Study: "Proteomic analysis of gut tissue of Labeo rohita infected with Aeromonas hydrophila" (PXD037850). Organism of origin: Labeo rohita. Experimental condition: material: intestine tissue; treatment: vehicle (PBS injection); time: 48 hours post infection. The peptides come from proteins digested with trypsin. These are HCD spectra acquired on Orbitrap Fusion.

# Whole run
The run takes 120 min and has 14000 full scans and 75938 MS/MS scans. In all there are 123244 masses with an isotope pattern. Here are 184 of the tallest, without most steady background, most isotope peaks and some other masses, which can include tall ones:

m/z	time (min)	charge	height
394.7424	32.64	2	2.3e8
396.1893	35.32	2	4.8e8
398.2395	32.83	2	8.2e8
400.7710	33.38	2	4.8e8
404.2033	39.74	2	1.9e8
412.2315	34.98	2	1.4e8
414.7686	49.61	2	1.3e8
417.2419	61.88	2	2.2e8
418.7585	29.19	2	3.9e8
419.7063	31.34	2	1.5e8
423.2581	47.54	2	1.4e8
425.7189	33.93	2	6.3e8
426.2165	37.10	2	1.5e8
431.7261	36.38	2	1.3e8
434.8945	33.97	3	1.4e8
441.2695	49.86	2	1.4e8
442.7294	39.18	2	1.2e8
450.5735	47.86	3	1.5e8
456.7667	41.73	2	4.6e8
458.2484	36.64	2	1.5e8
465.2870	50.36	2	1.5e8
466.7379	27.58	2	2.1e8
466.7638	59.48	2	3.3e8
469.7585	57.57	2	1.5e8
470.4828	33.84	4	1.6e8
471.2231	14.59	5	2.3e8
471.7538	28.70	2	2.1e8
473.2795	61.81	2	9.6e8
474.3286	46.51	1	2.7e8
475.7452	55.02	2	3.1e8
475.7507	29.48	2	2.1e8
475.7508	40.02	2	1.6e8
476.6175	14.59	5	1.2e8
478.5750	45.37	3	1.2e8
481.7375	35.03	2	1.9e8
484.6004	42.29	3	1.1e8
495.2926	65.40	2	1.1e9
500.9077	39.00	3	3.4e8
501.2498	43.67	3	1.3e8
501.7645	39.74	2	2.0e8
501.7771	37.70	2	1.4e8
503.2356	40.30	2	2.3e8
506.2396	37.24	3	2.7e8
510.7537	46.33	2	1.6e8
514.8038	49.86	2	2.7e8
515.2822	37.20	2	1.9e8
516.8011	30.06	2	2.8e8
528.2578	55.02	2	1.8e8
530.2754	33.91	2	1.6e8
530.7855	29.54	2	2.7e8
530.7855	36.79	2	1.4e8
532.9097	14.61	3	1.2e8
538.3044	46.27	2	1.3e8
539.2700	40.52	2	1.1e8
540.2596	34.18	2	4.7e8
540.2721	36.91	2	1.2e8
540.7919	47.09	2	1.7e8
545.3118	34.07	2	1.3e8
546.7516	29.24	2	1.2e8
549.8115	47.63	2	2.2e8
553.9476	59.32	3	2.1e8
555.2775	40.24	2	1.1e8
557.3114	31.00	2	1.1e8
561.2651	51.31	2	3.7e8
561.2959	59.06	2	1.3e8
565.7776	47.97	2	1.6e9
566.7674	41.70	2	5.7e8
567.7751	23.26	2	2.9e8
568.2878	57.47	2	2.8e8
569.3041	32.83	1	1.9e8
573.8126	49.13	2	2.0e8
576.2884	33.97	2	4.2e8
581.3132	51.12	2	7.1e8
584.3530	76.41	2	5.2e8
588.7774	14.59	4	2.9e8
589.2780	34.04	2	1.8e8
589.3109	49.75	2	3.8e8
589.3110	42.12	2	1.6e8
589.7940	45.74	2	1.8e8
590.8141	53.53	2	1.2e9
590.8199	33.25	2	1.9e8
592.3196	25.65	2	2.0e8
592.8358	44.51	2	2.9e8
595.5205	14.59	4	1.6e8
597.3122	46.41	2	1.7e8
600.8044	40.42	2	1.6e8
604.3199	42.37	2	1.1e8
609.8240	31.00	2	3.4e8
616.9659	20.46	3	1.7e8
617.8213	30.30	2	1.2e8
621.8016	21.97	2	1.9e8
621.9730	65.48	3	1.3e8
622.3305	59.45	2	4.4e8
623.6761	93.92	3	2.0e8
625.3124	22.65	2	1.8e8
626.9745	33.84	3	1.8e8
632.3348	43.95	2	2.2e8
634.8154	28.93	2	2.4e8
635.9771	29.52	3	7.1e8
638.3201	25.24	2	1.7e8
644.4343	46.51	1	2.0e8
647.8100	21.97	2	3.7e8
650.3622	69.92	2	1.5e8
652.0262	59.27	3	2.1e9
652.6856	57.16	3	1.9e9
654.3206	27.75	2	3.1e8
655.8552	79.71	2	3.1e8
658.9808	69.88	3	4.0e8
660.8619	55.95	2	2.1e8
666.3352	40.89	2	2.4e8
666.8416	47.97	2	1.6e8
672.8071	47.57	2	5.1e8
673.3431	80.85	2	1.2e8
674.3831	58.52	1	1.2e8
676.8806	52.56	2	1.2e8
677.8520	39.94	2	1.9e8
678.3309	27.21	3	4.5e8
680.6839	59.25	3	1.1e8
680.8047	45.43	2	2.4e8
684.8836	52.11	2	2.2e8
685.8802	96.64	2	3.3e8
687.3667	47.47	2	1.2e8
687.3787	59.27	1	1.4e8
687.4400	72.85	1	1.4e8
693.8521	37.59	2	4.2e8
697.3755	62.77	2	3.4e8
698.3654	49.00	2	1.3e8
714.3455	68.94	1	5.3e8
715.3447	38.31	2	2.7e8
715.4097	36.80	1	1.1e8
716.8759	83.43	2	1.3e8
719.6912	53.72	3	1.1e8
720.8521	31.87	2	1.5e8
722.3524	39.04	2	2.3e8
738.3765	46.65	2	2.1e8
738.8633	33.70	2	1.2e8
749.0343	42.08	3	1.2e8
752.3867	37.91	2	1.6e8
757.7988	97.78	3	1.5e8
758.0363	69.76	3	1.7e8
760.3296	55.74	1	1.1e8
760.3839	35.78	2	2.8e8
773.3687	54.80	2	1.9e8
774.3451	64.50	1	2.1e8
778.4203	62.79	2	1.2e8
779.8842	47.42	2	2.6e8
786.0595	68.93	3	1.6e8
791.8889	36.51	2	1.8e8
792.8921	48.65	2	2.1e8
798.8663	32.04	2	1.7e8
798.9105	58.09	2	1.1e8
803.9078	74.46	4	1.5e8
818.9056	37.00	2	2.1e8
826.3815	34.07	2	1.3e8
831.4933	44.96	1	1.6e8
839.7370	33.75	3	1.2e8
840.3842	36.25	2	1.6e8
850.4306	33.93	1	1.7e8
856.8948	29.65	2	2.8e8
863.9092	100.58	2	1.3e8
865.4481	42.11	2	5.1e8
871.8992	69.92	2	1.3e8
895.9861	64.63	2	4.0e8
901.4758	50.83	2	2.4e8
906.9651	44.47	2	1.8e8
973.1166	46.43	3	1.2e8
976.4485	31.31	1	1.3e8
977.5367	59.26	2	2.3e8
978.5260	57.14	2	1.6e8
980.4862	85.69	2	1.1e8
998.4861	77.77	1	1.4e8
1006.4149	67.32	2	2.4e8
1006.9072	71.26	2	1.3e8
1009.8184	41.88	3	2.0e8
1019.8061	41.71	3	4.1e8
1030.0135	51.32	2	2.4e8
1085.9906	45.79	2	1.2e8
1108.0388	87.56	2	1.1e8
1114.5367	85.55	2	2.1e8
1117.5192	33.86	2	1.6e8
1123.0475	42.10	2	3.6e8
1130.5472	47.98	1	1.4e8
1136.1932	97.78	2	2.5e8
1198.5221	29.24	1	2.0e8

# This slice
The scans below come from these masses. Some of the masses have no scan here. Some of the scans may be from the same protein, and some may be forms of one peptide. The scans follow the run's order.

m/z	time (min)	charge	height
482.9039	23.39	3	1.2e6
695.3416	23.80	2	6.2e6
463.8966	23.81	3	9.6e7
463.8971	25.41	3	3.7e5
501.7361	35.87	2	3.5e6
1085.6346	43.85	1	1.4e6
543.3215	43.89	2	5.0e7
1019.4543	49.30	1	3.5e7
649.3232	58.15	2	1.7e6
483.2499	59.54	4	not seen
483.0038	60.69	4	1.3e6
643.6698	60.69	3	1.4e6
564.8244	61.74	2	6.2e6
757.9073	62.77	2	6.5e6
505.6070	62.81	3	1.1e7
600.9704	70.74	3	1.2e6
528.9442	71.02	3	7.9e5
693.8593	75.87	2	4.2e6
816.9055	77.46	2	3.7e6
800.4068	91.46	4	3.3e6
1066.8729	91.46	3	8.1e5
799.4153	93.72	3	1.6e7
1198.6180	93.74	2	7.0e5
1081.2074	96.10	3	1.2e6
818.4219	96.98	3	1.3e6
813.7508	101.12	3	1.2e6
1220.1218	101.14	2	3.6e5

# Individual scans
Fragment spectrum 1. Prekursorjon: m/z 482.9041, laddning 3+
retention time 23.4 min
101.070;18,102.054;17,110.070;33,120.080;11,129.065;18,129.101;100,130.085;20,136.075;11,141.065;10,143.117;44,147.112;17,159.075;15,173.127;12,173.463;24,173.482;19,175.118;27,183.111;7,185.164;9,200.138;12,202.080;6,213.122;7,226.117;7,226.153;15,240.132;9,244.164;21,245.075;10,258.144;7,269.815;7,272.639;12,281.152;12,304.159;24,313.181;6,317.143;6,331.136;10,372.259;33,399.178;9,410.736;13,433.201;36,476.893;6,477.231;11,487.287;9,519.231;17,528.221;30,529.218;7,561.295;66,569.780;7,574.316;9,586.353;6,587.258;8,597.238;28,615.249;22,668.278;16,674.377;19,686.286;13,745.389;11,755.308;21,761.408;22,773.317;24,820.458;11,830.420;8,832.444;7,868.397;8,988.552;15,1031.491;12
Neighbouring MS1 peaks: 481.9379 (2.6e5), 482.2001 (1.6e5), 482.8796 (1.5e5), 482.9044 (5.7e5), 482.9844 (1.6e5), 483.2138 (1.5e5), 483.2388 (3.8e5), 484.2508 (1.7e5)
Peptide: [+57.0215]-HGFESASIKEER
Match confidence: uncertain
Other possibilities: H[+57.0215]GFESASIKEER, outside chance
Peak identities for the leading candidate: 102.054 imm E | 110.070 imm H | 120.080 imm F | 141.065 int(SA-H2O) | 159.075 int(SA) | 175.118 y1+ | 240.132 int(KE-H2O) | 258.144 int(KE) | 272.639 y4-NH3++ | 281.152 y4++ | 304.159 y2+ | 399.178 b3+ | 433.201 y3+ | 476.893 parent-H2O+++ | 477.231 parent-NH3+++ | 528.221 b4+ | 561.295 y4+ | 597.238 b5-H2O+ | 615.249 b5+ | 668.278 b6-H2O+ | 674.377 y5+ | 686.286 b6+ | 755.308 b7-H2O+ | 761.408 y6+ | 773.317 b7+ | 832.444 y7+ | 868.397 b8-H2O+ | 1031.491 y9-NH3+

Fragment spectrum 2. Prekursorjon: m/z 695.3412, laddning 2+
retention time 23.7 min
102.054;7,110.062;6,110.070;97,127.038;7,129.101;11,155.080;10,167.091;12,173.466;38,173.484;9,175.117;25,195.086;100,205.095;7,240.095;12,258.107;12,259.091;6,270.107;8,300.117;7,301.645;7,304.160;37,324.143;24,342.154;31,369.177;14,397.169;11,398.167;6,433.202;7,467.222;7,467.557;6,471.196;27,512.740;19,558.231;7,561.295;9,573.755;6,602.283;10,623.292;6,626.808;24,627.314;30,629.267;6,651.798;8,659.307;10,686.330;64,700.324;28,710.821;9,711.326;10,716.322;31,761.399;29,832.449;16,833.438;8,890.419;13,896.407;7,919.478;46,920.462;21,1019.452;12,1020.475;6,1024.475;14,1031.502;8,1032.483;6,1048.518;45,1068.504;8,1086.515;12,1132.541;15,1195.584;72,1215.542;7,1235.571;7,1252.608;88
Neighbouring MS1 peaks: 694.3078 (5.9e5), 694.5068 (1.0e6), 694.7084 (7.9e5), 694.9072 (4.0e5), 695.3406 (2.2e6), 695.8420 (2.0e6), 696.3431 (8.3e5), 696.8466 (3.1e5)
Peptide: HGFESASIKEER
Match confidence: secure
Other possibilities: none
Peak identities: 102.054 imm E | 110.070 imm H | 167.091 a2+ | 175.117 y1+ | 195.086 b2+ | 205.095 int(GF) | 259.091 int(EE) | 304.160 y2+ | 324.143 b3-H2O+ | 342.154 b3+ | 433.202 y3+ | 471.196 b4+ | 558.231 b5+ | 561.295 y4+ | 626.808 y11++ | 627.314 y11++ 13C | 629.267 b6+ | 686.330 parent-H2O++ | 832.449 y7+ | 919.478 y8+ | 1031.502 y9-NH3+ | 1048.518 y9+ | 1068.504 b10-H2O+ | 1086.515 b10+ | 1195.584 y10+ | 1235.571 y11-NH3+ | 1252.608 y11+

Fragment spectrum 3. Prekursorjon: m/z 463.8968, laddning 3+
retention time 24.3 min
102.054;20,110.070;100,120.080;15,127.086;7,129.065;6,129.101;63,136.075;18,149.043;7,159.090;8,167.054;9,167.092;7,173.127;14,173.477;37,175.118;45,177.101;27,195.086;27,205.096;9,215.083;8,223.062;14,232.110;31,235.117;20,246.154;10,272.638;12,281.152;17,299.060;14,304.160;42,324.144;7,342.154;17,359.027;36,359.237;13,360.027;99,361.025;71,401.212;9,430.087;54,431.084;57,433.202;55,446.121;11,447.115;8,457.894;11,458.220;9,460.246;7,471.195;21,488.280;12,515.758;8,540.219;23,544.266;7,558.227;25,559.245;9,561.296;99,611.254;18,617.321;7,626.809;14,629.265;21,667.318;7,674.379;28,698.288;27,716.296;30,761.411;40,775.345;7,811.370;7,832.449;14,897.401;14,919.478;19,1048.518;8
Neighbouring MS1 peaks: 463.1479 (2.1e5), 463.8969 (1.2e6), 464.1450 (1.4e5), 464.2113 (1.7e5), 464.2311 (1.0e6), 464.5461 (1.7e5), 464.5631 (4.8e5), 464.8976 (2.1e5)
Same neutral mass as scan 2, at another charge. The peaks in common include that scan's y1+, y2+, y3+, y4+, y7+, y8+, y9+ and y11++.
Peptide: HGFESASIKEER
Match confidence: secure
Other possibilities: none
Peak identities: 102.054 imm E | 110.070 imm H | 120.080 imm F | 167.092 a2+ | 175.118 y1+ | 177.101 int(GF-CO) | 195.086 b2+ | 205.096 int(GF) | 272.638 y4-NH3++ | 281.152 y4++ | 304.160 y2+ | 324.144 b3-H2O+ | 342.154 b3+ | 433.202 y3+ | 457.894 parent-H2O+++ | 458.220 parent-NH3+++ | 460.246 y8++ | 471.195 b4+ | 515.758 y9-H2O++ | 540.219 b5-H2O+ | 544.266 y4-NH3+ | 558.227 b5+ | 561.296 y4+ | 611.254 b6-H2O+ | 626.809 y11++ | 629.265 b6+ | 674.379 y5+ | 698.288 b7-H2O+ | 716.296 b7+ | 761.411 y6+ | 811.370 b8-H2O+ | 832.449 y7+ | 919.478 y8+ | 1048.518 y9+

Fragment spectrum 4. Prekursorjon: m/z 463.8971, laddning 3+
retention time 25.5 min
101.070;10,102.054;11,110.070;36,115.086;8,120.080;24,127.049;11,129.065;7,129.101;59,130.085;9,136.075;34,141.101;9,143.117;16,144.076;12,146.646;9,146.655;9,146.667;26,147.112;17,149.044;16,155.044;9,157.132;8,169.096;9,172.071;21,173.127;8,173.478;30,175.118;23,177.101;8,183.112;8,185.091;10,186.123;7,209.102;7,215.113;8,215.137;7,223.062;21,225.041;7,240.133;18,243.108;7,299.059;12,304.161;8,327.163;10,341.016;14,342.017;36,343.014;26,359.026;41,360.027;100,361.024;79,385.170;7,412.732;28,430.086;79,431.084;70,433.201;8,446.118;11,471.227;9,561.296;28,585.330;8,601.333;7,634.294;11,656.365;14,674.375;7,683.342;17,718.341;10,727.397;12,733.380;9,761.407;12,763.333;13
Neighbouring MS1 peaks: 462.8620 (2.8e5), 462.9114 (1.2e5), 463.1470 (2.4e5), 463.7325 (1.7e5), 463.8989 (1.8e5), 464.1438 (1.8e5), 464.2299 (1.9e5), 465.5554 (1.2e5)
The same precursor as scan 3. The peaks in common include that scan's y1+, y2+, y3+, y4+, y5+ and y6+.
Peptide: HGFESASIKEER
Match confidence: probable
Other possibilities: none
Peak identities: 102.054 imm E | 110.070 imm H | 120.080 imm F | 175.118 y1+ | 304.161 y2+ | 433.201 y3+ | 561.296 y4+ | 656.365 y5-H2O+ | 674.375 y5+ | 761.407 y6+

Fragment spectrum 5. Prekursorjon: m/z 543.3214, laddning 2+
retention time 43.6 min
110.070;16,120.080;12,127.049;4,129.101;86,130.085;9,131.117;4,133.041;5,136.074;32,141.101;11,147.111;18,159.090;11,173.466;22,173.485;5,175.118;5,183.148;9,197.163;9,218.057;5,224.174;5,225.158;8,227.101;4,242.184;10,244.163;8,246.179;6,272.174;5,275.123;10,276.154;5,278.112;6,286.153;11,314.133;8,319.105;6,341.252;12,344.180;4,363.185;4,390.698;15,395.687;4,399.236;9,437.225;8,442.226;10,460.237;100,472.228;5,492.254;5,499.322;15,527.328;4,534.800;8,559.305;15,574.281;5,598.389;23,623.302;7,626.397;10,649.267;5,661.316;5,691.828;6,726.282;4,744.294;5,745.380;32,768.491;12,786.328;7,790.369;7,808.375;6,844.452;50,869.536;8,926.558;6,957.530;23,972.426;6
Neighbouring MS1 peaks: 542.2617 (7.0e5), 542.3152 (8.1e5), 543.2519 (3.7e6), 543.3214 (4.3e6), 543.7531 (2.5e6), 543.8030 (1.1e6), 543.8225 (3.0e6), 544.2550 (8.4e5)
Peptide: KLVWVPSEK
Match confidence: secure
Other possibilities: none
Peak identities: 129.101 y1-H2O+ | 130.085 y1-NH3+ | 147.111 y1+ | 159.090 imm W | 224.174 b2-H2O+ | 225.158 b2-NH3+ | 242.184 b2+ | 276.154 y2+ | 286.153 int(VW) | 314.133 int(PSE) | 341.252 b3+ | 363.185 y3+ | 399.236 int(LVW) | 442.226 y4-H2O+ | 460.237 y4+ | 527.328 b4+ | 534.800 parent-NH3++ | 559.305 y5+ | 626.397 b5+ | 745.380 y6+ | 844.452 y7+ | 957.530 y8+

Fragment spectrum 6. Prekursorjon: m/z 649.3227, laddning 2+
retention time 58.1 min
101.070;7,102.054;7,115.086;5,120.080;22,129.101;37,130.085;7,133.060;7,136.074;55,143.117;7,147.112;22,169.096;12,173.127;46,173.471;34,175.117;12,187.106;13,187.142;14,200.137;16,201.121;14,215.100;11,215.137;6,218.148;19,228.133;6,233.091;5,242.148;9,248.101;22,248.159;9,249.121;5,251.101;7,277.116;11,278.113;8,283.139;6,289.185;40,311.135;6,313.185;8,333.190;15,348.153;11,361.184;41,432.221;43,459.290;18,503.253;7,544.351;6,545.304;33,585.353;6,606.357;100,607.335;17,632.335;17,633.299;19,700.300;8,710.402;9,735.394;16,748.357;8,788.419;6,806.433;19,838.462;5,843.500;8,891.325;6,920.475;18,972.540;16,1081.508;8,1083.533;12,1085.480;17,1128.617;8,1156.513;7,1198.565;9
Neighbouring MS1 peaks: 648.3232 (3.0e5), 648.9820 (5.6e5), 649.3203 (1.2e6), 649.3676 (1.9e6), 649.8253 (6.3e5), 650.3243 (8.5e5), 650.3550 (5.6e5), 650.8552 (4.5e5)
Peptide: VDYNATSWLTK
Match confidence: secure
Other possibilities: none
Peak identities: 129.101 y1-H2O+ | 130.085 y1-NH3+ | 136.074 imm Y | 147.112 y1+ | 187.106 a2+ | 215.100 b2+ | 248.159 y2+ | 735.394 y6+ | 788.419 y7-H2O+ | 806.433 y7+ | 920.475 y8+ | 1083.533 y9+ | 1198.565 y10+

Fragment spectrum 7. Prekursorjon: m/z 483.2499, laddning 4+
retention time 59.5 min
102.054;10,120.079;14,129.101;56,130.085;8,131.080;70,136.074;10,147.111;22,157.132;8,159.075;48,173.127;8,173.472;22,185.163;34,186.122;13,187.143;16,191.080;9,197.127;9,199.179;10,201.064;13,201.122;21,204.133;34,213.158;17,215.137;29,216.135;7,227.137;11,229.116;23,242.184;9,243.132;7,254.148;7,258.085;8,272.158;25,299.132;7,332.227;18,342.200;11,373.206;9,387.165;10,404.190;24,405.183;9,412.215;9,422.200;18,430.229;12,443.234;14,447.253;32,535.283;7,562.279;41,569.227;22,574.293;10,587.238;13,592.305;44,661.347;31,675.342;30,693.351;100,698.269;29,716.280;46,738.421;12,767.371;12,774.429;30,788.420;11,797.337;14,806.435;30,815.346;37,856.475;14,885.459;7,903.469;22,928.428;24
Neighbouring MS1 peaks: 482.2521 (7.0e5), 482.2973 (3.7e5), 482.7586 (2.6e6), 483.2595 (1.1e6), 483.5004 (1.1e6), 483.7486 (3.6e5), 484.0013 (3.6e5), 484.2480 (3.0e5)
Peptide: EERGDEVLVELVDN[+0.9840]GKK
Match confidence: secure
Other possibilities: none
Peak identities: 102.054 a1+ | 129.101 y1-H2O+ | 130.085 y1-NH3+ | 147.111 y1+ | 332.227 y3+ | 342.200 int(EVL) | 430.229 y4-NH3+ | 443.234 y8-H2O++ | 447.253 y4+ | 562.279 y5+ | 569.227 b5-H2O+ | 587.238 b5+ | 661.347 y6+ | 698.269 b6-H2O+ | 716.280 b6+ | 774.429 y7+ | 797.337 b7-H2O+ | 815.346 b7+ | 885.459 y8-H2O+ | 903.469 y8+ | 928.428 b8+

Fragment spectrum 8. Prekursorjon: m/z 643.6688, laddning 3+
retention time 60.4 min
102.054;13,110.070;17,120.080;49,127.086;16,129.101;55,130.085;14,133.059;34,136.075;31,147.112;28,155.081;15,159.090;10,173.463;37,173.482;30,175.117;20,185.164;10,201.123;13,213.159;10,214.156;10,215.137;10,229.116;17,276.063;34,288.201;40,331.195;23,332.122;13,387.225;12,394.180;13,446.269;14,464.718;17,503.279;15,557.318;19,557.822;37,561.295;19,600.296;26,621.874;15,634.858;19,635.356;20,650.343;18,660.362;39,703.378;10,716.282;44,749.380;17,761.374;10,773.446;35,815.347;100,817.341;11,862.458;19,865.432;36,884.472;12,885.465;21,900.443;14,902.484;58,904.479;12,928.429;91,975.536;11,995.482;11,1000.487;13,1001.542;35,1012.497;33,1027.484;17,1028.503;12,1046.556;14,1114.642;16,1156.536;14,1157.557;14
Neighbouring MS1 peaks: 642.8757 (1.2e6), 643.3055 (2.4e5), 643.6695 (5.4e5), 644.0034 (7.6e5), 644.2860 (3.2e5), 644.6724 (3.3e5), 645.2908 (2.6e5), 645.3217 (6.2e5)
Against scan 7, this peptide measures about 0.99 Da lighter. The peaks in common include that scan's b6+, b7+, b8+ and y1+. Shifted by that mass: scan 7's y4+ to 446.269, y5+ to 561.295, y6+ to 660.362, y7+ to 773.446, y8+ to 902.484.
Peptide: EERGDEVLVELVDNGKK
Match confidence: secure
Other possibilities: none
Peak identities: 102.054 a1+ | 129.101 y1-H2O+ | 130.085 y1-NH3+ | 147.112 y1+ | 387.225 y7++ | 446.269 y4+ | 464.718 b8++ | 557.822 y10++ | 561.295 y5+ | 660.362 y6+ | 716.282 b6+ | 773.446 y7+ | 815.347 b7+ | 884.472 y8-H2O+ | 885.465 y8-NH3+ | 902.484 y8+ | 928.429 b8+ | 1114.642 y10+ | 1156.536 b10+

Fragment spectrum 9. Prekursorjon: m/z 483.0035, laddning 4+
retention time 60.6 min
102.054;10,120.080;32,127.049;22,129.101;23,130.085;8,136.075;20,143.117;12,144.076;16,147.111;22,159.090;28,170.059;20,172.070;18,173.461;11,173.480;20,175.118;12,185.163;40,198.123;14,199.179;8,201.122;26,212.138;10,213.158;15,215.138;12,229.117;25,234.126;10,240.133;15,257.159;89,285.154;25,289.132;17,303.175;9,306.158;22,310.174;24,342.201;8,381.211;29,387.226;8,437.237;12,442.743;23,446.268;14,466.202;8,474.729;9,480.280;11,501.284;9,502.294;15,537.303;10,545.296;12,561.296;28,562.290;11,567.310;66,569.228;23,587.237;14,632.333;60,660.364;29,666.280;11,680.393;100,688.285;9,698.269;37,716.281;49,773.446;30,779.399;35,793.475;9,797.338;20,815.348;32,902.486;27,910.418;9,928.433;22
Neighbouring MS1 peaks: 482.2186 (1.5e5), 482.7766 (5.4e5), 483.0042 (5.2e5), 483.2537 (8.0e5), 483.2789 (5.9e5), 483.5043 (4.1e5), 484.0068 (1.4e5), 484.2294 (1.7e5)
The same neutral mass as scan 8, at another charge and at about the same time. The peaks in common include that scan's b8+, y1+, y4+, y5+, y6+, y7+, y7++ and y8+.
Peptide: EERGDEVLVELVDNGKK
Match confidence: secure
Other possibilities: none
Peak identities: 102.054 a1+ | 129.101 y1-H2O+ | 130.085 y1-NH3+ | 147.111 y1+ | 342.201 int(EVL) | 387.226 y7++ | 442.743 y8-H2O++ | 446.268 y4+ | 501.284 y9++ | 561.296 y5+ | 569.228 b5-H2O+ | 587.237 b5+ | 660.364 y6+ | 688.285 a6+ | 698.269 b6-H2O+ | 716.281 b6+ | 773.446 y7+ | 797.338 b7-H2O+ | 815.348 b7+ | 902.486 y8+ | 910.418 b8-H2O+ | 928.433 b8+

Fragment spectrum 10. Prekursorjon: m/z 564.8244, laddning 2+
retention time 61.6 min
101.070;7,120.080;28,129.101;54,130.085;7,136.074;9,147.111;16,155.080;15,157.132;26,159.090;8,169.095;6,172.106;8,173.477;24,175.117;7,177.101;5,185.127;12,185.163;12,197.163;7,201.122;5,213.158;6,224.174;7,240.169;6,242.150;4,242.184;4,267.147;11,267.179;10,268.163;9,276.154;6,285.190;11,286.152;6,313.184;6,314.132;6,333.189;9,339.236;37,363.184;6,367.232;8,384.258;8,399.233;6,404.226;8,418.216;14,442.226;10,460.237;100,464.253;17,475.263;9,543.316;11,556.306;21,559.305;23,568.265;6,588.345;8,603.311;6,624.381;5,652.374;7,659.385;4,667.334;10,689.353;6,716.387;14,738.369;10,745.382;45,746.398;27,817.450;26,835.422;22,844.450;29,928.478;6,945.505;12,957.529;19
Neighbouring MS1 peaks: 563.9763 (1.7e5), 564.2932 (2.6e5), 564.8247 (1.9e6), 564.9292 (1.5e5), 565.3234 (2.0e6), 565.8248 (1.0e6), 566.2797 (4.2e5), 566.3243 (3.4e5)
Against scan 5, the neutral mass is about 43.01 Da heavier. Shared peaks include scan 5's y1+, y2+, y3+, y4+, y5+, y6+, y7+ and y8+. Shifted by that mass: that scan's b2+ to 285.190, b3+ to 384.258.
Peptide: [+43.0058]-KLVWVPSEK
Match confidence: probable
Other possibilities: none
Peak identities: 129.101 y1-H2O+ | 130.085 y1-NH3+ | 147.111 y1+ | 159.090 imm W | 172.106 b1+ | 267.179 b2-H2O+ | 268.163 b2-NH3+ | 276.154 y2+ | 285.190 b2+ | 314.132 int(PSE) | 363.184 y3+ | 367.232 b3-NH3+ | 384.258 b3+ | 399.233 int(LVW) | 442.226 y4-H2O+ | 460.237 y4+ | 556.306 parent-NH3++ | 559.305 y5+ | 652.374 b5-NH3+ | 745.382 y6+ | 844.450 y7+ | 957.529 y8+

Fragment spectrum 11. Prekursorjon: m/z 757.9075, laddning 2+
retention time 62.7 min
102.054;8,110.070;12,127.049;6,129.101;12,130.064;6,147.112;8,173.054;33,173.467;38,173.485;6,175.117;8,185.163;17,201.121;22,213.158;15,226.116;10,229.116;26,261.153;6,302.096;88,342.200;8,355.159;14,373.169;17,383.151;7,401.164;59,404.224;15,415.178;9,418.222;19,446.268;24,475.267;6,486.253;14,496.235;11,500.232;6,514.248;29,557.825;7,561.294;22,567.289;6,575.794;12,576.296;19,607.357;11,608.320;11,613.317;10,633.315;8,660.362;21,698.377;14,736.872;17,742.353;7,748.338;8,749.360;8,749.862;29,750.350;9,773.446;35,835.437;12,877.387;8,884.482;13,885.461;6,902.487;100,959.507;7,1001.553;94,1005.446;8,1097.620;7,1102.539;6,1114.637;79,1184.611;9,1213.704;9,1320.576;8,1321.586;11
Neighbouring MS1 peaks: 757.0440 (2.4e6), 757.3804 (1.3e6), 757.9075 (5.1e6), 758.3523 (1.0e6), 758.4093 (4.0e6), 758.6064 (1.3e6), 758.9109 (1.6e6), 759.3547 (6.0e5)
Compared with scan 8, this peptide measures about 414.18 Da lighter. Shared peaks include that scan's y1+, y4+, y5+, y6+, y7+, y8+, y10+ and y10++. Shifted by that mass: that scan's b6+ to 302.096 (b3+ here), b7+ to 401.164 (b4+ here), b8+ to 514.248 (b5+ here), b10+ to 742.353 (b7+ here).
Peptide: GDEVLVELVDNGKK
Match confidence: secure
Other possibilities: none
Peak identities: 102.054 imm E | 129.101 y1-H2O+ | 147.112 y1+ | 173.054 b2+ | 185.163 int(VL-CO) | 201.121 int(EV-CO) | 213.158 int(VL) | 229.116 int(EV) | 302.096 b3+ | 342.200 int(EVL) | 373.169 a4+ | 383.151 b4-H2O+ | 401.164 b4+ | 446.268 y4+ | 486.253 a5+ | 496.235 b5-H2O+ | 514.248 b5+ | 557.825 y10++ | 561.294 y5+ | 607.357 y11++ | 613.317 b6+ | 660.362 y6+ | 742.353 b7+ | 773.446 y7+ | 884.482 y8-H2O+ | 885.461 y8-NH3+ | 902.487 y8+ | 1001.553 y9+ | 1097.620 y10-NH3+ | 1114.637 y10+ | 1213.704 y11+
Likely co-fragmented peptide: IRELEGHISDLQEDLESER [z=3] - 175.117 y1+ | 633.315 y5+ | 698.377 b6+ | 748.338 y6+ | 835.437 b7+ | 877.387 y7+ | 1005.446 y8+ | 1320.576 y11+

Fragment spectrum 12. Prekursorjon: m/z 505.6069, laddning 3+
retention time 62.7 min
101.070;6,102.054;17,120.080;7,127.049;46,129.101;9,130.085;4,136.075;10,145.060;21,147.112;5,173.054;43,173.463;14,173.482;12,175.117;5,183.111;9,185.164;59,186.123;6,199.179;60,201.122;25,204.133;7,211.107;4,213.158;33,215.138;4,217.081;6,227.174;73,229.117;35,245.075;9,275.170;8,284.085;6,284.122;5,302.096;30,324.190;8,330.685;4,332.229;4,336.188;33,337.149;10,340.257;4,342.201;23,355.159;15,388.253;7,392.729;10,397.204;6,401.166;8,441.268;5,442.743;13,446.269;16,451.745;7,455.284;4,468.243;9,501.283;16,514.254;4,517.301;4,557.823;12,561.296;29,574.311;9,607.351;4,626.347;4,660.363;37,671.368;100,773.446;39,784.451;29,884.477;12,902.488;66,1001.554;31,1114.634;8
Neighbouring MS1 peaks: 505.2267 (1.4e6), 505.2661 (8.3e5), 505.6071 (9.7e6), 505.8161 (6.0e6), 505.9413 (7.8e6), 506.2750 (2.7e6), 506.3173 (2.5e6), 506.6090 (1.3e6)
The same neutral mass as scan 11, in a different charge state and at about the same time. Recurring here: that scan's y5+, y6+, y7+, y8+, y9+, y10+, y10++ and y11++.
Peptide: GDEVLVELVDNGKK
Match confidence: probable
Other possibilities: none
Peak identities: 102.054 imm E | 129.101 y1-H2O+ | 130.085 y1-NH3+ | 145.060 a2+ | 147.112 y1+ | 173.054 b2+ | 284.085 b3-H2O+ | 302.096 b3+ | 324.190 int(EVL-H2O) | 330.685 y6++ | 332.229 y3+ | 342.201 int(EVL) | 401.166 b4+ | 441.268 int(EVLV) | 442.743 y8-H2O++ | 446.269 y4+ | 451.745 y8++ | 455.284 int(LVEL) | 501.283 y9++ | 557.823 y10++ | 561.296 y5+ | 607.351 y11++ | 660.363 y6+ | 773.446 y7+ | 884.477 y8-H2O+ | 902.488 y8+ | 1001.554 y9+ | 1114.634 y10+

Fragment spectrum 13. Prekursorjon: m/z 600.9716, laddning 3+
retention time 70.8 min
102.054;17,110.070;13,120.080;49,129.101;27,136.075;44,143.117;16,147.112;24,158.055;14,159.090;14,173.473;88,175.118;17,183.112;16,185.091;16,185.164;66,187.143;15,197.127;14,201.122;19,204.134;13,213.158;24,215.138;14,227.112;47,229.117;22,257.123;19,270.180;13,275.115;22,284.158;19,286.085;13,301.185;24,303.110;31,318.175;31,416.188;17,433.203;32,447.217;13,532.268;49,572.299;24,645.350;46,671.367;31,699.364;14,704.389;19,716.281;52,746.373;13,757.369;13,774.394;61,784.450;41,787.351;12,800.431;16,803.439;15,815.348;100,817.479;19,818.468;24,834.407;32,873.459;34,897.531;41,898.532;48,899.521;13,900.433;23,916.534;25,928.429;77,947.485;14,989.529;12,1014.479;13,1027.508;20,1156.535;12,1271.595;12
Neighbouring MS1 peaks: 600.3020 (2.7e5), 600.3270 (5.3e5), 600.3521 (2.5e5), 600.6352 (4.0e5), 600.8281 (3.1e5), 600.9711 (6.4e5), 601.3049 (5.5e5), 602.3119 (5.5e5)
Relative to scan 8, the neutral mass is about 128.09 Da lighter. Recurring here: scan 8's b6+, b7+, b8+, b10+ and y1+. Shifted by that mass: that scan's y4+ to 318.175 (y3+ here), y5+ to 433.203 (y4+ here), y6+ to 532.268 (y5+ here), y7+ to 645.350 (y6+ here), y8+ to 774.394 (y7+ here).
Peptide: EERGDEVLVELVDNGK
Match confidence: secure
Other possibilities: none
Peak identities: 102.054 a1+ | 129.101 y1-H2O+ | 147.112 y1+ | 204.134 y2+ | 318.175 y3+ | 433.203 y4+ | 532.268 y5+ | 645.350 y6+ | 716.281 b6+ | 757.369 y7-NH3+ | 774.394 y7+ | 787.351 a7+ | 815.348 b7+ | 873.459 y8+ | 900.433 a8+ | 928.429 b8+ | 1027.508 b9+ | 1156.535 b10+

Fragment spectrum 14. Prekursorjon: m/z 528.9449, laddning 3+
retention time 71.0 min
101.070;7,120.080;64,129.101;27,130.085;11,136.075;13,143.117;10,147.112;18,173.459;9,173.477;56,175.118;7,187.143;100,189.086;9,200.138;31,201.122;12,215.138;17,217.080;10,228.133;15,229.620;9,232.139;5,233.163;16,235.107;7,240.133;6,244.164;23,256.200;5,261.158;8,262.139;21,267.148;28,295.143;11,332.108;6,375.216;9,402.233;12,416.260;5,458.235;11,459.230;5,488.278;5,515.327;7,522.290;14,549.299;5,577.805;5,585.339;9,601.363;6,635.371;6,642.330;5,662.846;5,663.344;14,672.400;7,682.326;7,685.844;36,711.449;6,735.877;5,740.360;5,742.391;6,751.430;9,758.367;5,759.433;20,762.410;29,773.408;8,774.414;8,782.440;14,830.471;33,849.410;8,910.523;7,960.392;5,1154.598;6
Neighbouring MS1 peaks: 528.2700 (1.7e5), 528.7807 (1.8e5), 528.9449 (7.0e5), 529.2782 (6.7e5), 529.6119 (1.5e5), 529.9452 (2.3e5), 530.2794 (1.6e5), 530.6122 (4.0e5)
Peptide: TLSEDEKFLFLDK
Match confidence: secure
Other possibilities: none
Peak identities: 120.080 imm F | 129.101 y1-H2O+ | 130.085 y1-NH3+ | 147.112 y1+ | 187.143 a2+ | 215.138 b2+ | 262.139 y2+ | 332.108 int(SED) | 375.216 y3+ | 522.290 y4+ | 577.805 y9++ | 635.371 y5+ | 642.330 y10++ | 685.844 y11++ | 742.391 y12++ | 782.440 y6+ | 910.523 y7+ | 1154.598 y9+
Likely co-fragmented peptide: NLASALAELR [z=2] - 175.118 y1+ | 228.133 b2+ | 488.278 y4+ | 601.363 y5+ | 672.400 y6+ | 759.433 y7+ | 830.471 y8+

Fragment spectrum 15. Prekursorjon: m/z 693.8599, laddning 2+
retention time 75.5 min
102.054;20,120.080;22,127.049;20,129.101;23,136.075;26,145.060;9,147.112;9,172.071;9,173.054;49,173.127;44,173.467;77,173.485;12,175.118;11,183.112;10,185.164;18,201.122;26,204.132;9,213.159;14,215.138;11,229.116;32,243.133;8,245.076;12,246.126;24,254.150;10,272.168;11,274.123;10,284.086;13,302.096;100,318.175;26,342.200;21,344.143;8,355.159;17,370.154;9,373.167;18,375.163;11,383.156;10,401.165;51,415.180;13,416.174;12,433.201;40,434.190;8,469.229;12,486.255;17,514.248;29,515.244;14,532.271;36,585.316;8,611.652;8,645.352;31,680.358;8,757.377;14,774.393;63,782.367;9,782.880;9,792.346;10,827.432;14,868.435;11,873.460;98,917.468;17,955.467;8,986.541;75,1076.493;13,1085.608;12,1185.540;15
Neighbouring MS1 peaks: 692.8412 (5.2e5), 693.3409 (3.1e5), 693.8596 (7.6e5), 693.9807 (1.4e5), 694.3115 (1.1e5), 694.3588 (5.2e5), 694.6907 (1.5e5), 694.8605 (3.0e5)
Against scan 12, the neutral mass is about 128.09 Da lighter. Shared peaks include that scan's b2+, b3+, b4+ and y1+. Moved by the same mass: that scan's y3+ to 204.132 (y2+ here), y4+ to 318.175 (y3+ here), y5+ to 433.201 (y4+ here), y6+ to 532.271 (y5+ here), y7+ to 645.352 (y6+ here).
Peptide: GDEVLVELVDNGK
Match confidence: secure
Other possibilities: none
Peak identities: 102.054 imm E | 129.101 y1-H2O+ | 145.060 a2+ | 147.112 y1+ | 172.071 int(NG) | 173.054 b2+ | 185.164 int(VL-CO) | 201.122 int(EV-CO) | 204.132 y2+ | 213.159 int(VL) | 215.138 int(EL-CO) | 229.116 int(EV) | 243.133 int(EL) | 245.076 int(DE) | 284.086 b3-H2O+ | 302.096 b3+ | 318.175 y3+ | 342.200 int(EVL) | 344.143 int(DEV) | 373.167 a4+ | 383.156 b4-H2O+ | 401.165 b4+ | 416.174 y4-NH3+ | 433.201 y4+ | 486.255 a5+ | 514.248 b5+ | 515.244 y5-NH3+ | 532.271 y5+ | 645.352 y6+ | 774.393 y7+ | 873.460 y8+ | 986.541 y9+ | 1085.608 y10+

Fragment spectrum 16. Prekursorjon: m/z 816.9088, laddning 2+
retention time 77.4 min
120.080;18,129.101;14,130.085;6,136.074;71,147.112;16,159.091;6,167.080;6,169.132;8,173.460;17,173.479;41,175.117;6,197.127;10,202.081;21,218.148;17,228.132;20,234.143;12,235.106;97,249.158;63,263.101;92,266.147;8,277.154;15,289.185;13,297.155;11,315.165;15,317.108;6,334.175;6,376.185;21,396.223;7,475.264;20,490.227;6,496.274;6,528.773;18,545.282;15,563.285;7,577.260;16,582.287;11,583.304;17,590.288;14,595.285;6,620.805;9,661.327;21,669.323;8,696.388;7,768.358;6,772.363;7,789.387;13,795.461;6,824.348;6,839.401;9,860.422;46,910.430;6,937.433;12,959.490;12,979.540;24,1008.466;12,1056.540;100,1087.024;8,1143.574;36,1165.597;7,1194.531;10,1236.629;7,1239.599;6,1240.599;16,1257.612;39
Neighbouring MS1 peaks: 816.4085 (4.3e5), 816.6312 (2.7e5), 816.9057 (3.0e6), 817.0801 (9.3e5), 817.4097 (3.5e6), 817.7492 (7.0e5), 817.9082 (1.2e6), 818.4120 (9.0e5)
Peptide: DFINSPVAQADWAAK
Match confidence: secure
Other possibilities: none
Peak identities: 120.080 imm F | 129.101 y1-H2O+ | 130.085 y1-NH3+ | 147.112 y1+ | 159.091 imm W | 169.132 int(PV-CO) | 197.127 int(PV) | 202.081 int(NS) | 218.148 y2+ | 228.132 int(IN) | 235.106 a2+ | 263.101 b2+ | 289.185 y3+ | 297.155 int(INS-H2O) | 315.165 int(INS) | 376.185 b3+ | 396.223 int(PVAQ) | 475.264 y4+ | 490.227 b4+ | 528.773 y10++ | 563.285 y11-H2O++ | 577.260 b5+ | 582.287 int(PVAQAD) | 590.288 y5+ | 661.327 y6+ | 772.363 y7-NH3+ | 789.387 y7+ | 860.422 y8+ | 959.490 y9+ | 1056.540 y10+ | 1143.574 y11+ | 1239.599 y12-H2O+ | 1240.599 y12-NH3+ | 1257.612 y12+
Likely co-fragmented peptide: YLGELSDAHNLAADPSVISYVSK [z=3] - 234.143 y2+ | 277.154 b2+ | 334.175 b3+ | 496.274 y4+ | 583.304 y5+ | 696.388 y6+ | 795.461 y7+ | 979.540 y9+ | 1165.597 y11+

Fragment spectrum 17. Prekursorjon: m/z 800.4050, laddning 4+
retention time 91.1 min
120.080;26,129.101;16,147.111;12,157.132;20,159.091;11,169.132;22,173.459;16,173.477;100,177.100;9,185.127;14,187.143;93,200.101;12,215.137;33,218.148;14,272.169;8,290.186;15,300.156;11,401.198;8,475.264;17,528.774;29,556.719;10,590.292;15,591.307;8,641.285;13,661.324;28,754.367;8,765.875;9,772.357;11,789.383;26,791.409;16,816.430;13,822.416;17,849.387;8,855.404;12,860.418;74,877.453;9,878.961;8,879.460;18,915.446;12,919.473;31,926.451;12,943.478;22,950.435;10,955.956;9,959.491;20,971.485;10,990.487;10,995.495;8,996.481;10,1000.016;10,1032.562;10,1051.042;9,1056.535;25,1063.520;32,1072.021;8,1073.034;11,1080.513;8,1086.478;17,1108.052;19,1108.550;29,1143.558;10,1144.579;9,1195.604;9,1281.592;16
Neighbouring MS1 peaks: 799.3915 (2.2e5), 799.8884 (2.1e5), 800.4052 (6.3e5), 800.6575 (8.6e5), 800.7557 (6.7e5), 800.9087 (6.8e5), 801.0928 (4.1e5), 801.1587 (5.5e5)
Compared with scan 16, this peptide measures about 1565.79 Da heavier. The peaks in common include scan 16's y5+, y6+, y7+, y8+, y9+, y10+, y10++ and y11+.
Peptide: TLSEDEKFLFLDKDFINSPVAQADWAAK
Match confidence: secure
Other possibilities: none
Peak identities: 120.080 imm F | 129.101 y1-H2O+ | 147.111 y1+ | 159.091 imm W | 187.143 a2+ | 200.101 int(AQ) | 215.137 b2+ | 218.148 y2+ | 475.264 y4+ | 528.774 y10++ | 590.292 y5+ | 661.324 y6+ | 772.357 y7-NH3+ | 789.383 y7+ | 860.418 y8+ | 950.435 b8+ | 959.491 y9+ | 971.485 b16++ | 995.495 y26+++ | 1056.535 y10+ | 1063.520 b9+ | 1072.021 b18++ | 1143.558 y11+

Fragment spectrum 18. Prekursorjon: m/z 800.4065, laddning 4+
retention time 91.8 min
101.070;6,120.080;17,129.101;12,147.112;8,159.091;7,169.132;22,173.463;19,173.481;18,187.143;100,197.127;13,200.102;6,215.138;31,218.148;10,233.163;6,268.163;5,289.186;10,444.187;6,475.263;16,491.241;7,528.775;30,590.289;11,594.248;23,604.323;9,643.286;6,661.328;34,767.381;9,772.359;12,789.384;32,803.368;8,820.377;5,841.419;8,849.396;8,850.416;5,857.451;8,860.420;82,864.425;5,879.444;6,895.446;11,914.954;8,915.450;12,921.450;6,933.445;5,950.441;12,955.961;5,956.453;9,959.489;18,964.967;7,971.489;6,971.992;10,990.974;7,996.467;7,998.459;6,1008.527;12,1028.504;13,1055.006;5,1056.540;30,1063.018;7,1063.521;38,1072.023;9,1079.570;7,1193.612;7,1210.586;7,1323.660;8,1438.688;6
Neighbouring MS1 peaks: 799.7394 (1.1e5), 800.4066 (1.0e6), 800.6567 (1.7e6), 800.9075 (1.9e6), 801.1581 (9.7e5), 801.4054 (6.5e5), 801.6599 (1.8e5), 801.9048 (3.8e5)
The same precursor as scan 17. Shared peaks include that scan's y4+, y5+, y6+, y7+, y8+, y9+, y10+ and y10++.
Peptide: TLSEDEKFLFLDKDFINSPVAQADWAAK
Match confidence: secure
Other possibilities: none
Peak identities: 101.070 imm Q | 120.080 imm F | 129.101 y1-H2O+ | 147.112 y1+ | 159.091 imm W | 187.143 a2+ | 197.127 b2-H2O+ | 200.102 int(AQ) | 215.138 b2+ | 218.148 y2+ | 268.163 int(PVA) | 289.186 y3+ | 444.187 int(ADWA) | 475.263 y4+ | 528.775 y10++ | 590.289 y5+ | 661.328 y6+ | 772.359 y7-NH3+ | 789.384 y7+ | 803.368 b7+ | 841.419 b14++ | 860.420 y8+ | 914.954 b15++ | 915.450 b15++ 13C | 950.441 b8+ | 959.489 y9+ | 971.489 b16++ | 971.992 b16++ 13C | 1028.504 b17++ | 1056.540 y10+ | 1063.018 b18-H2O++ | 1063.521 b9+ | 1072.023 b18++ | 1210.586 b10+ | 1323.660 b11+ | 1438.688 b12+

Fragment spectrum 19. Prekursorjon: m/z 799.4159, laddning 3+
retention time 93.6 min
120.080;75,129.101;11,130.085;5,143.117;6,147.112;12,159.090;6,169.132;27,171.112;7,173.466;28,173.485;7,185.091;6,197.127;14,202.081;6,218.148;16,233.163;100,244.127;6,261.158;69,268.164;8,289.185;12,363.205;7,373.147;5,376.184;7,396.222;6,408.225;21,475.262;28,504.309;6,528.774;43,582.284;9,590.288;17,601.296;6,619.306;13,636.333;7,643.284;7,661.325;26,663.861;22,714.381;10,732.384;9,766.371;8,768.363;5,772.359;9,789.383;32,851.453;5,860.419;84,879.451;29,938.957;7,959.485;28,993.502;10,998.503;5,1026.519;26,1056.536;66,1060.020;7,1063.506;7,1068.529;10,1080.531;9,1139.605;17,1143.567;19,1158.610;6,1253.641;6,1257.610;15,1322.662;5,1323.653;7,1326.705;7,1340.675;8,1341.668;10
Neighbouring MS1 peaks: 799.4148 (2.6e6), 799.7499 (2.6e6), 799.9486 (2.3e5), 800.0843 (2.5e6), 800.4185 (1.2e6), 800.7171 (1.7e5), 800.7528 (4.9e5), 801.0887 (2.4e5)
Compared with scan 16, this peptide measures about 763.42 Da heavier. Recurring here: that scan's y6+, y7+, y8+, y9+, y10+, y10++, y11+ and y12+. Shifted by that mass: scan 16's b2+ to 1026.519 (b8+ here), b3+ to 1139.605 (b9+ here), b4+ to 1253.641 (b10+ here), b5+ to 1340.675 (b11+ here).
Peptide: FLFLDKDFINSPVAQADWAAK
Match confidence: secure
Other possibilities: none
Peak identities: 120.080 imm F | 129.101 y1-H2O+ | 130.085 y1-NH3+ | 143.117 int(VA-CO) | 147.112 y1+ | 159.090 imm W | 169.132 int(PV-CO) | 171.112 int(VA) | 185.091 int(SP) | 197.127 int(PV) | 202.081 int(NS) | 218.148 y2+ | 233.163 a2+ | 244.127 int(DK) | 261.158 b2+ | 268.164 int(PVA) | 289.185 y3+ | 373.147 int(ADW) | 376.184 int(FLD) | 396.222 int(PVAQ) | 408.225 b3+ | 475.262 y4+ | 528.774 y10++ | 582.284 int(PVAQAD) | 590.288 y5+ | 636.333 b5+ | 661.325 y6+ | 772.359 y7-NH3+ | 789.383 y7+ | 860.419 y8+ | 879.451 b7+ | 959.485 y9+ | 1026.519 b8+ | 1056.536 y10+ | 1060.020 y19-NH3++ | 1068.529 y19++ | 1139.605 b9+ | 1143.567 y11+ | 1253.641 b10+ | 1257.610 y12+ | 1322.662 b11-H2O+ | 1323.653 b11-NH3+ | 1340.675 b11+ | 1341.668 b11+ 13C

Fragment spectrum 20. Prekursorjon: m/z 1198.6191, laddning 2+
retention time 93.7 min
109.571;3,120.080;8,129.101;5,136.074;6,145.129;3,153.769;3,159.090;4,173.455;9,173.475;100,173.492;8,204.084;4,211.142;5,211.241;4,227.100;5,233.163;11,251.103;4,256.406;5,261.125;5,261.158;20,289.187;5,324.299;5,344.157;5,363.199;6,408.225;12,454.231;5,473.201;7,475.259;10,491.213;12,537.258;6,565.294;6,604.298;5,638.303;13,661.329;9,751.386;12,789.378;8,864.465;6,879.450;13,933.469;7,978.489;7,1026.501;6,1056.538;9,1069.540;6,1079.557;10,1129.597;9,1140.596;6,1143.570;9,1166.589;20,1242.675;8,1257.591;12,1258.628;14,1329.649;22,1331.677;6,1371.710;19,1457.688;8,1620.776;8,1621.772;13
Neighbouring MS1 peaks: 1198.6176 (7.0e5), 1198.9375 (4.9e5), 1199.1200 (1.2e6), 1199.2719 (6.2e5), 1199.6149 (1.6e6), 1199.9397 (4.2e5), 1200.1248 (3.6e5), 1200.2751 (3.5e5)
The same neutral mass as scan 19, at another charge and at about the same time. Recurring here: that scan's b8+, y3+, y4+, y6+, y7+, y10+, y11+ and y12+.
Peptide: FLFLDKDFINSPVAQADWAAK
Match confidence: probable
Other possibilities: none
Peak identities: 120.080 imm F | 129.101 y1-H2O+ | 159.090 imm W | 233.163 a2+ | 261.158 b2+ | 289.187 y3+ | 408.225 b3+ | 475.259 y4+ | 661.329 y6+ | 789.378 y7+ | 879.450 b7+ | 1026.501 b8+ | 1056.538 y10+ | 1143.570 y11+ | 1257.591 y12+
Likely co-fragmented peptide: IPEVPHGATVQIEPYTEIYQYSTNLITSSSTR [z=3] - 211.142 b2+ | 537.258 y5+ | 638.303 y6+ | 751.386 y7+ | 1079.557 y10+ | 1129.597 b11+ | 1166.589 y11+ | 1242.675 b12+ | 1329.649 y12+ | 1371.710 b13+ | 1620.776 y14+

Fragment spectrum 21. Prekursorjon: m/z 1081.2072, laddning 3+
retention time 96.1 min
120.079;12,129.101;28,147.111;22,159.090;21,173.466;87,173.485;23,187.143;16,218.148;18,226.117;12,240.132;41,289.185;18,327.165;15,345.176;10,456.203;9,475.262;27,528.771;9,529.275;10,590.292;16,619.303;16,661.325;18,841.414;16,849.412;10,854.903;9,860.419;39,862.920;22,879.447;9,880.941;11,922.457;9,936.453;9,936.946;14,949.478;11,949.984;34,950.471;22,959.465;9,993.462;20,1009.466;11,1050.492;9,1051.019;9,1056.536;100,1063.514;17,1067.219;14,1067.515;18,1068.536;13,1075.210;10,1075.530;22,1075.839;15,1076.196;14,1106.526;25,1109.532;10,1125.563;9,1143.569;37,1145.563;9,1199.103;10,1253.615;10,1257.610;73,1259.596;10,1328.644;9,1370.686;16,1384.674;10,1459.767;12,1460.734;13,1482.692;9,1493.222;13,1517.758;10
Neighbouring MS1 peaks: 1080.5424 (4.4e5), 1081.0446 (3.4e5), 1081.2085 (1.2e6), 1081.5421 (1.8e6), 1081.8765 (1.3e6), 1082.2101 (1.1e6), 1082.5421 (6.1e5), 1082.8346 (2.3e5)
Compared with scan 18, the neutral mass is about 43.00 Da heavier. Recurring here: that scan's y2+, y3+, y4+, y5+, y6+, y8+, y10+ and y10++. Shifted by that mass, divided by the ion's charge: that scan's b9+ to 1106.526, b14++ to 862.920, b15++ to 936.453.
Peptide: [+43.0058]-TLSEDEKFLFLDKDFINSPVAQADWAAK
Match confidence: probable
Other possibilities: none
Peak identities: 120.079 imm F | 129.101 y1-H2O+ | 147.111 y1+ | 159.090 imm W | 218.148 y2+ | 240.132 b2-H2O+ | 289.185 y3+ | 327.165 b3-H2O+ | 345.176 b3+ | 456.203 b4-H2O+ | 475.262 y4+ | 528.771 y10++ | 529.275 y10++ 13C | 590.292 y5+ | 661.325 y6+ | 860.419 y8+ | 862.920 b14++ | 880.941 y16++ | 936.453 b15++ | 1056.536 y10+ | 1068.536 y19++ | 1075.530 parent-NH3+++ | 1106.526 b9+ | 1125.563 y11-H2O+ | 1143.569 y11+ | 1257.610 y12+ | 1370.686 y13+ | 1384.674 y24++ | 1517.758 y14+

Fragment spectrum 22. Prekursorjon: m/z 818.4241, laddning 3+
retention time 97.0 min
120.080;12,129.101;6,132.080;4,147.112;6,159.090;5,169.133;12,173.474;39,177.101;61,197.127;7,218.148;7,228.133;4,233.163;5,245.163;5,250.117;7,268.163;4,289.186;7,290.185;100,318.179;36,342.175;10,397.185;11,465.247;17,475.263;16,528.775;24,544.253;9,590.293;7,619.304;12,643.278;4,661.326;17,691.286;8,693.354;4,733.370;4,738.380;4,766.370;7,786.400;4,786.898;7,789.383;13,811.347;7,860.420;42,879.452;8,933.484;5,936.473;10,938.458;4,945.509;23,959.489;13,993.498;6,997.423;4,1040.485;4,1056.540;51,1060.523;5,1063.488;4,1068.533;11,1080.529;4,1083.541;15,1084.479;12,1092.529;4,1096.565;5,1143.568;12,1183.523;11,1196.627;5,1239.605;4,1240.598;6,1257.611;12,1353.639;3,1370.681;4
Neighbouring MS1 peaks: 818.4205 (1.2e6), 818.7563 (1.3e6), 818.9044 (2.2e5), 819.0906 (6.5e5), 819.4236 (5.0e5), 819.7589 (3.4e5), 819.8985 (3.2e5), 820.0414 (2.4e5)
Against scan 19, this peptide measures about 57.02 Da heavier. Recurring here: scan 19's y7+, y8+, y9+, y10+, y10++, y11+, y12+ and y19++. Moved by the same mass: that scan's b2+ to 318.179, b3+ to 465.247, b5+ to 693.354, b7+ to 936.473, b8+ to 1083.541.
Peptide: [+57.0215]-FLFLDKDFINSPVAQADWAAK
Match confidence: favoured
Other possibilities: none
Peak identities: 120.080 imm F | 129.101 y1-H2O+ | 147.112 y1+ | 159.090 imm W | 169.133 int(PV-CO) | 177.101 a1+ | 197.127 int(PV) | 218.148 y2+ | 228.133 int(IN) | 268.163 int(PVA) | 289.186 y3+ | 290.185 a2+ | 318.179 b2+ | 465.247 b3+ | 475.263 y4+ | 528.775 y10++ | 590.293 y5+ | 661.326 y6+ | 693.354 b5+ | 789.383 y7+ | 860.420 y8+ | 936.473 b7+ | 938.458 y17++ | 959.489 y9+ | 1056.540 y10+ | 1068.533 y19++ | 1083.541 b8+ | 1143.568 y11+ | 1196.627 b9+ | 1239.605 y12-H2O+ | 1240.598 y12-NH3+ | 1257.611 y12+

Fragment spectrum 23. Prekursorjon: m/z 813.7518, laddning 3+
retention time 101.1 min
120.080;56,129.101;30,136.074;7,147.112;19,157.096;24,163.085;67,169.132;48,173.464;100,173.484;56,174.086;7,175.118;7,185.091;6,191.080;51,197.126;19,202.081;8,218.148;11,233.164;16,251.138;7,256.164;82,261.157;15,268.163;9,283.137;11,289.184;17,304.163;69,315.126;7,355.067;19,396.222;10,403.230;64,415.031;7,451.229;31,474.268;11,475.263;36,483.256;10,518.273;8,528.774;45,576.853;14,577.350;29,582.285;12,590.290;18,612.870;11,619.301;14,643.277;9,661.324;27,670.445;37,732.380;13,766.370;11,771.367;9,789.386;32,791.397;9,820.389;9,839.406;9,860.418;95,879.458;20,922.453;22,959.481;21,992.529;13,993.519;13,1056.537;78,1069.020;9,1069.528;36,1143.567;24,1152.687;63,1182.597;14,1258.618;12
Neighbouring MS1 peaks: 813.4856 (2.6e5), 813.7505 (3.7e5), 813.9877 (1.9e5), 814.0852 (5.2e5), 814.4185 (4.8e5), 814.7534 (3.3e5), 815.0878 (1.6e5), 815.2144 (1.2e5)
Against scan 19, this peptide measures about 43.01 Da heavier. Recurring here: scan 19's y5+, y6+, y7+, y8+, y9+, y10+, y10++ and y11+. Moved by the same mass: scan 19's b2+ to 304.163, b3+ to 451.229, b7+ to 922.453, b8+ to 1069.528, b9+ to 1182.597.
Peptide: [+43.0058]-FLFLDKDFINSPVAQADWAAK
Match confidence: probable
Other possibilities: none
Peak identities: 120.080 imm F | 129.101 y1-H2O+ | 147.112 y1+ | 157.096 int(SP-CO) | 163.085 a1+ | 169.132 int(PV-CO) | 174.086 int(NS-CO) | 185.091 int(SP) | 191.080 b1+ | 197.126 int(PV) | 202.081 int(NS) | 218.148 y2+ | 233.164 int(LF-CO) | 261.157 int(LF) | 268.163 int(PVA) | 289.184 y3+ | 304.163 b2+ | 315.126 int(QAD) | 396.222 int(PVAQ) | 451.229 b3+ | 475.263 y4+ | 528.774 y10++ | 582.285 int(PVAQAD) | 590.290 y5+ | 661.324 y6+ | 771.367 y7-H2O+ | 789.386 y7+ | 860.418 y8+ | 922.453 b7+ | 959.481 y9+ | 1056.537 y10+ | 1069.528 b8+ | 1143.567 y11+ | 1182.597 b9+

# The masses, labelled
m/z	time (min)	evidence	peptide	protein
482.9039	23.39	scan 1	[+57.0215]-HGFESASIKEER (only a guess)	Myosin-11-like isoform X1 (A0A498NNZ3), if the peptide is right
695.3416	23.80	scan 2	HGFESASIKEER	Myosin-11-like isoform X1 (A0A498NNZ3)
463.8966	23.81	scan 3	HGFESASIKEER	Myosin-11-like isoform X1 (A0A498NNZ3)
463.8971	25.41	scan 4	HGFESASIKEER	Myosin-11-like isoform X1 (A0A498NNZ3)
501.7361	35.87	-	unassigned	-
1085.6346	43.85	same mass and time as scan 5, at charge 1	KLVWVPSEK	Myosin-11-like isoform X1 (A0A498NNZ3)
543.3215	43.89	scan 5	KLVWVPSEK	Myosin-11-like isoform X1 (A0A498NNZ3)
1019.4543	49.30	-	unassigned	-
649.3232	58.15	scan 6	VDYNATSWLTK	a variant or close relative of Myosin-11-like isoform X1 (A0A498NNZ3)
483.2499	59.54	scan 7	EERGDEVLVELVDN[+0.9840]GKK	Myosin-11-like isoform X1 (A0A498NNZ3)
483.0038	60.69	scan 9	EERGDEVLVELVDNGKK	Myosin-11-like isoform X1 (A0A498NNZ3)
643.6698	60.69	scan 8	EERGDEVLVELVDNGKK	Myosin-11-like isoform X1 (A0A498NNZ3)
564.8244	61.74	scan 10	[+43.0058]-KLVWVPSEK	Myosin-11-like isoform X1 (A0A498NNZ3)
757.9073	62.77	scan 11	GDEVLVELVDNGKK	Myosin-11-like isoform X1 (A0A498NNZ3)
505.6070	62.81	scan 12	GDEVLVELVDNGKK	Myosin-11-like isoform X1 (A0A498NNZ3)
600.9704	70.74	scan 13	EERGDEVLVELVDNGK	Myosin-11-like isoform X1 (A0A498NNZ3)
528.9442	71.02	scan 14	TLSEDEKFLFLDK	Myosin-11-like isoform X1 (A0A498NNZ3)
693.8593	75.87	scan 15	GDEVLVELVDNGK	Myosin-11-like isoform X1 (A0A498NNZ3)
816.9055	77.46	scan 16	DFINSPVAQADWAAK	Myosin-11-like isoform X1 (A0A498NNZ3)
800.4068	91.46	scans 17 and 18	TLSEDEKFLFLDKDFINSPVAQADWAAK	Myosin-11-like isoform X1 (A0A498NNZ3)
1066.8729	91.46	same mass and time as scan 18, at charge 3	TLSEDEKFLFLDKDFINSPVAQADWAAK	Myosin-11-like isoform X1 (A0A498NNZ3)
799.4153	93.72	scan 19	FLFLDKDFINSPVAQADWAAK	Myosin-11-like isoform X1 (A0A498NNZ3)
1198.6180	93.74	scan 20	FLFLDKDFINSPVAQADWAAK	Myosin-11-like isoform X1 (A0A498NNZ3)
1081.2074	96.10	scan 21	[+43.0058]-TLSEDEKFLFLDKDFINSPVAQADWAAK	Myosin-11-like isoform X1 (A0A498NNZ3)
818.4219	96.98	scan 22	[+57.0215]-FLFLDKDFINSPVAQADWAAK (uncertain)	Myosin-11-like isoform X1 (A0A498NNZ3), if the peptide is right
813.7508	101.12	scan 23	[+43.0058]-FLFLDKDFINSPVAQADWAAK	Myosin-11-like isoform X1 (A0A498NNZ3)
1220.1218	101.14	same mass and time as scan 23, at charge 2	[+43.0058]-FLFLDKDFINSPVAQADWAAK	Myosin-11-like isoform X1 (A0A498NNZ3)

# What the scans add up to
- Scans 2, 3, 4, 5, 6, 7, 8, 9, 10, 11, 12, 13, 14, 15, 16, 17, 18, 19, 20, 21 and 23: 11 peptides of Myosin-11-like isoform X1 (ROHU_015601, A0A498NNZ3) or of its close relatives. Scans 1 and 22 may belong here too.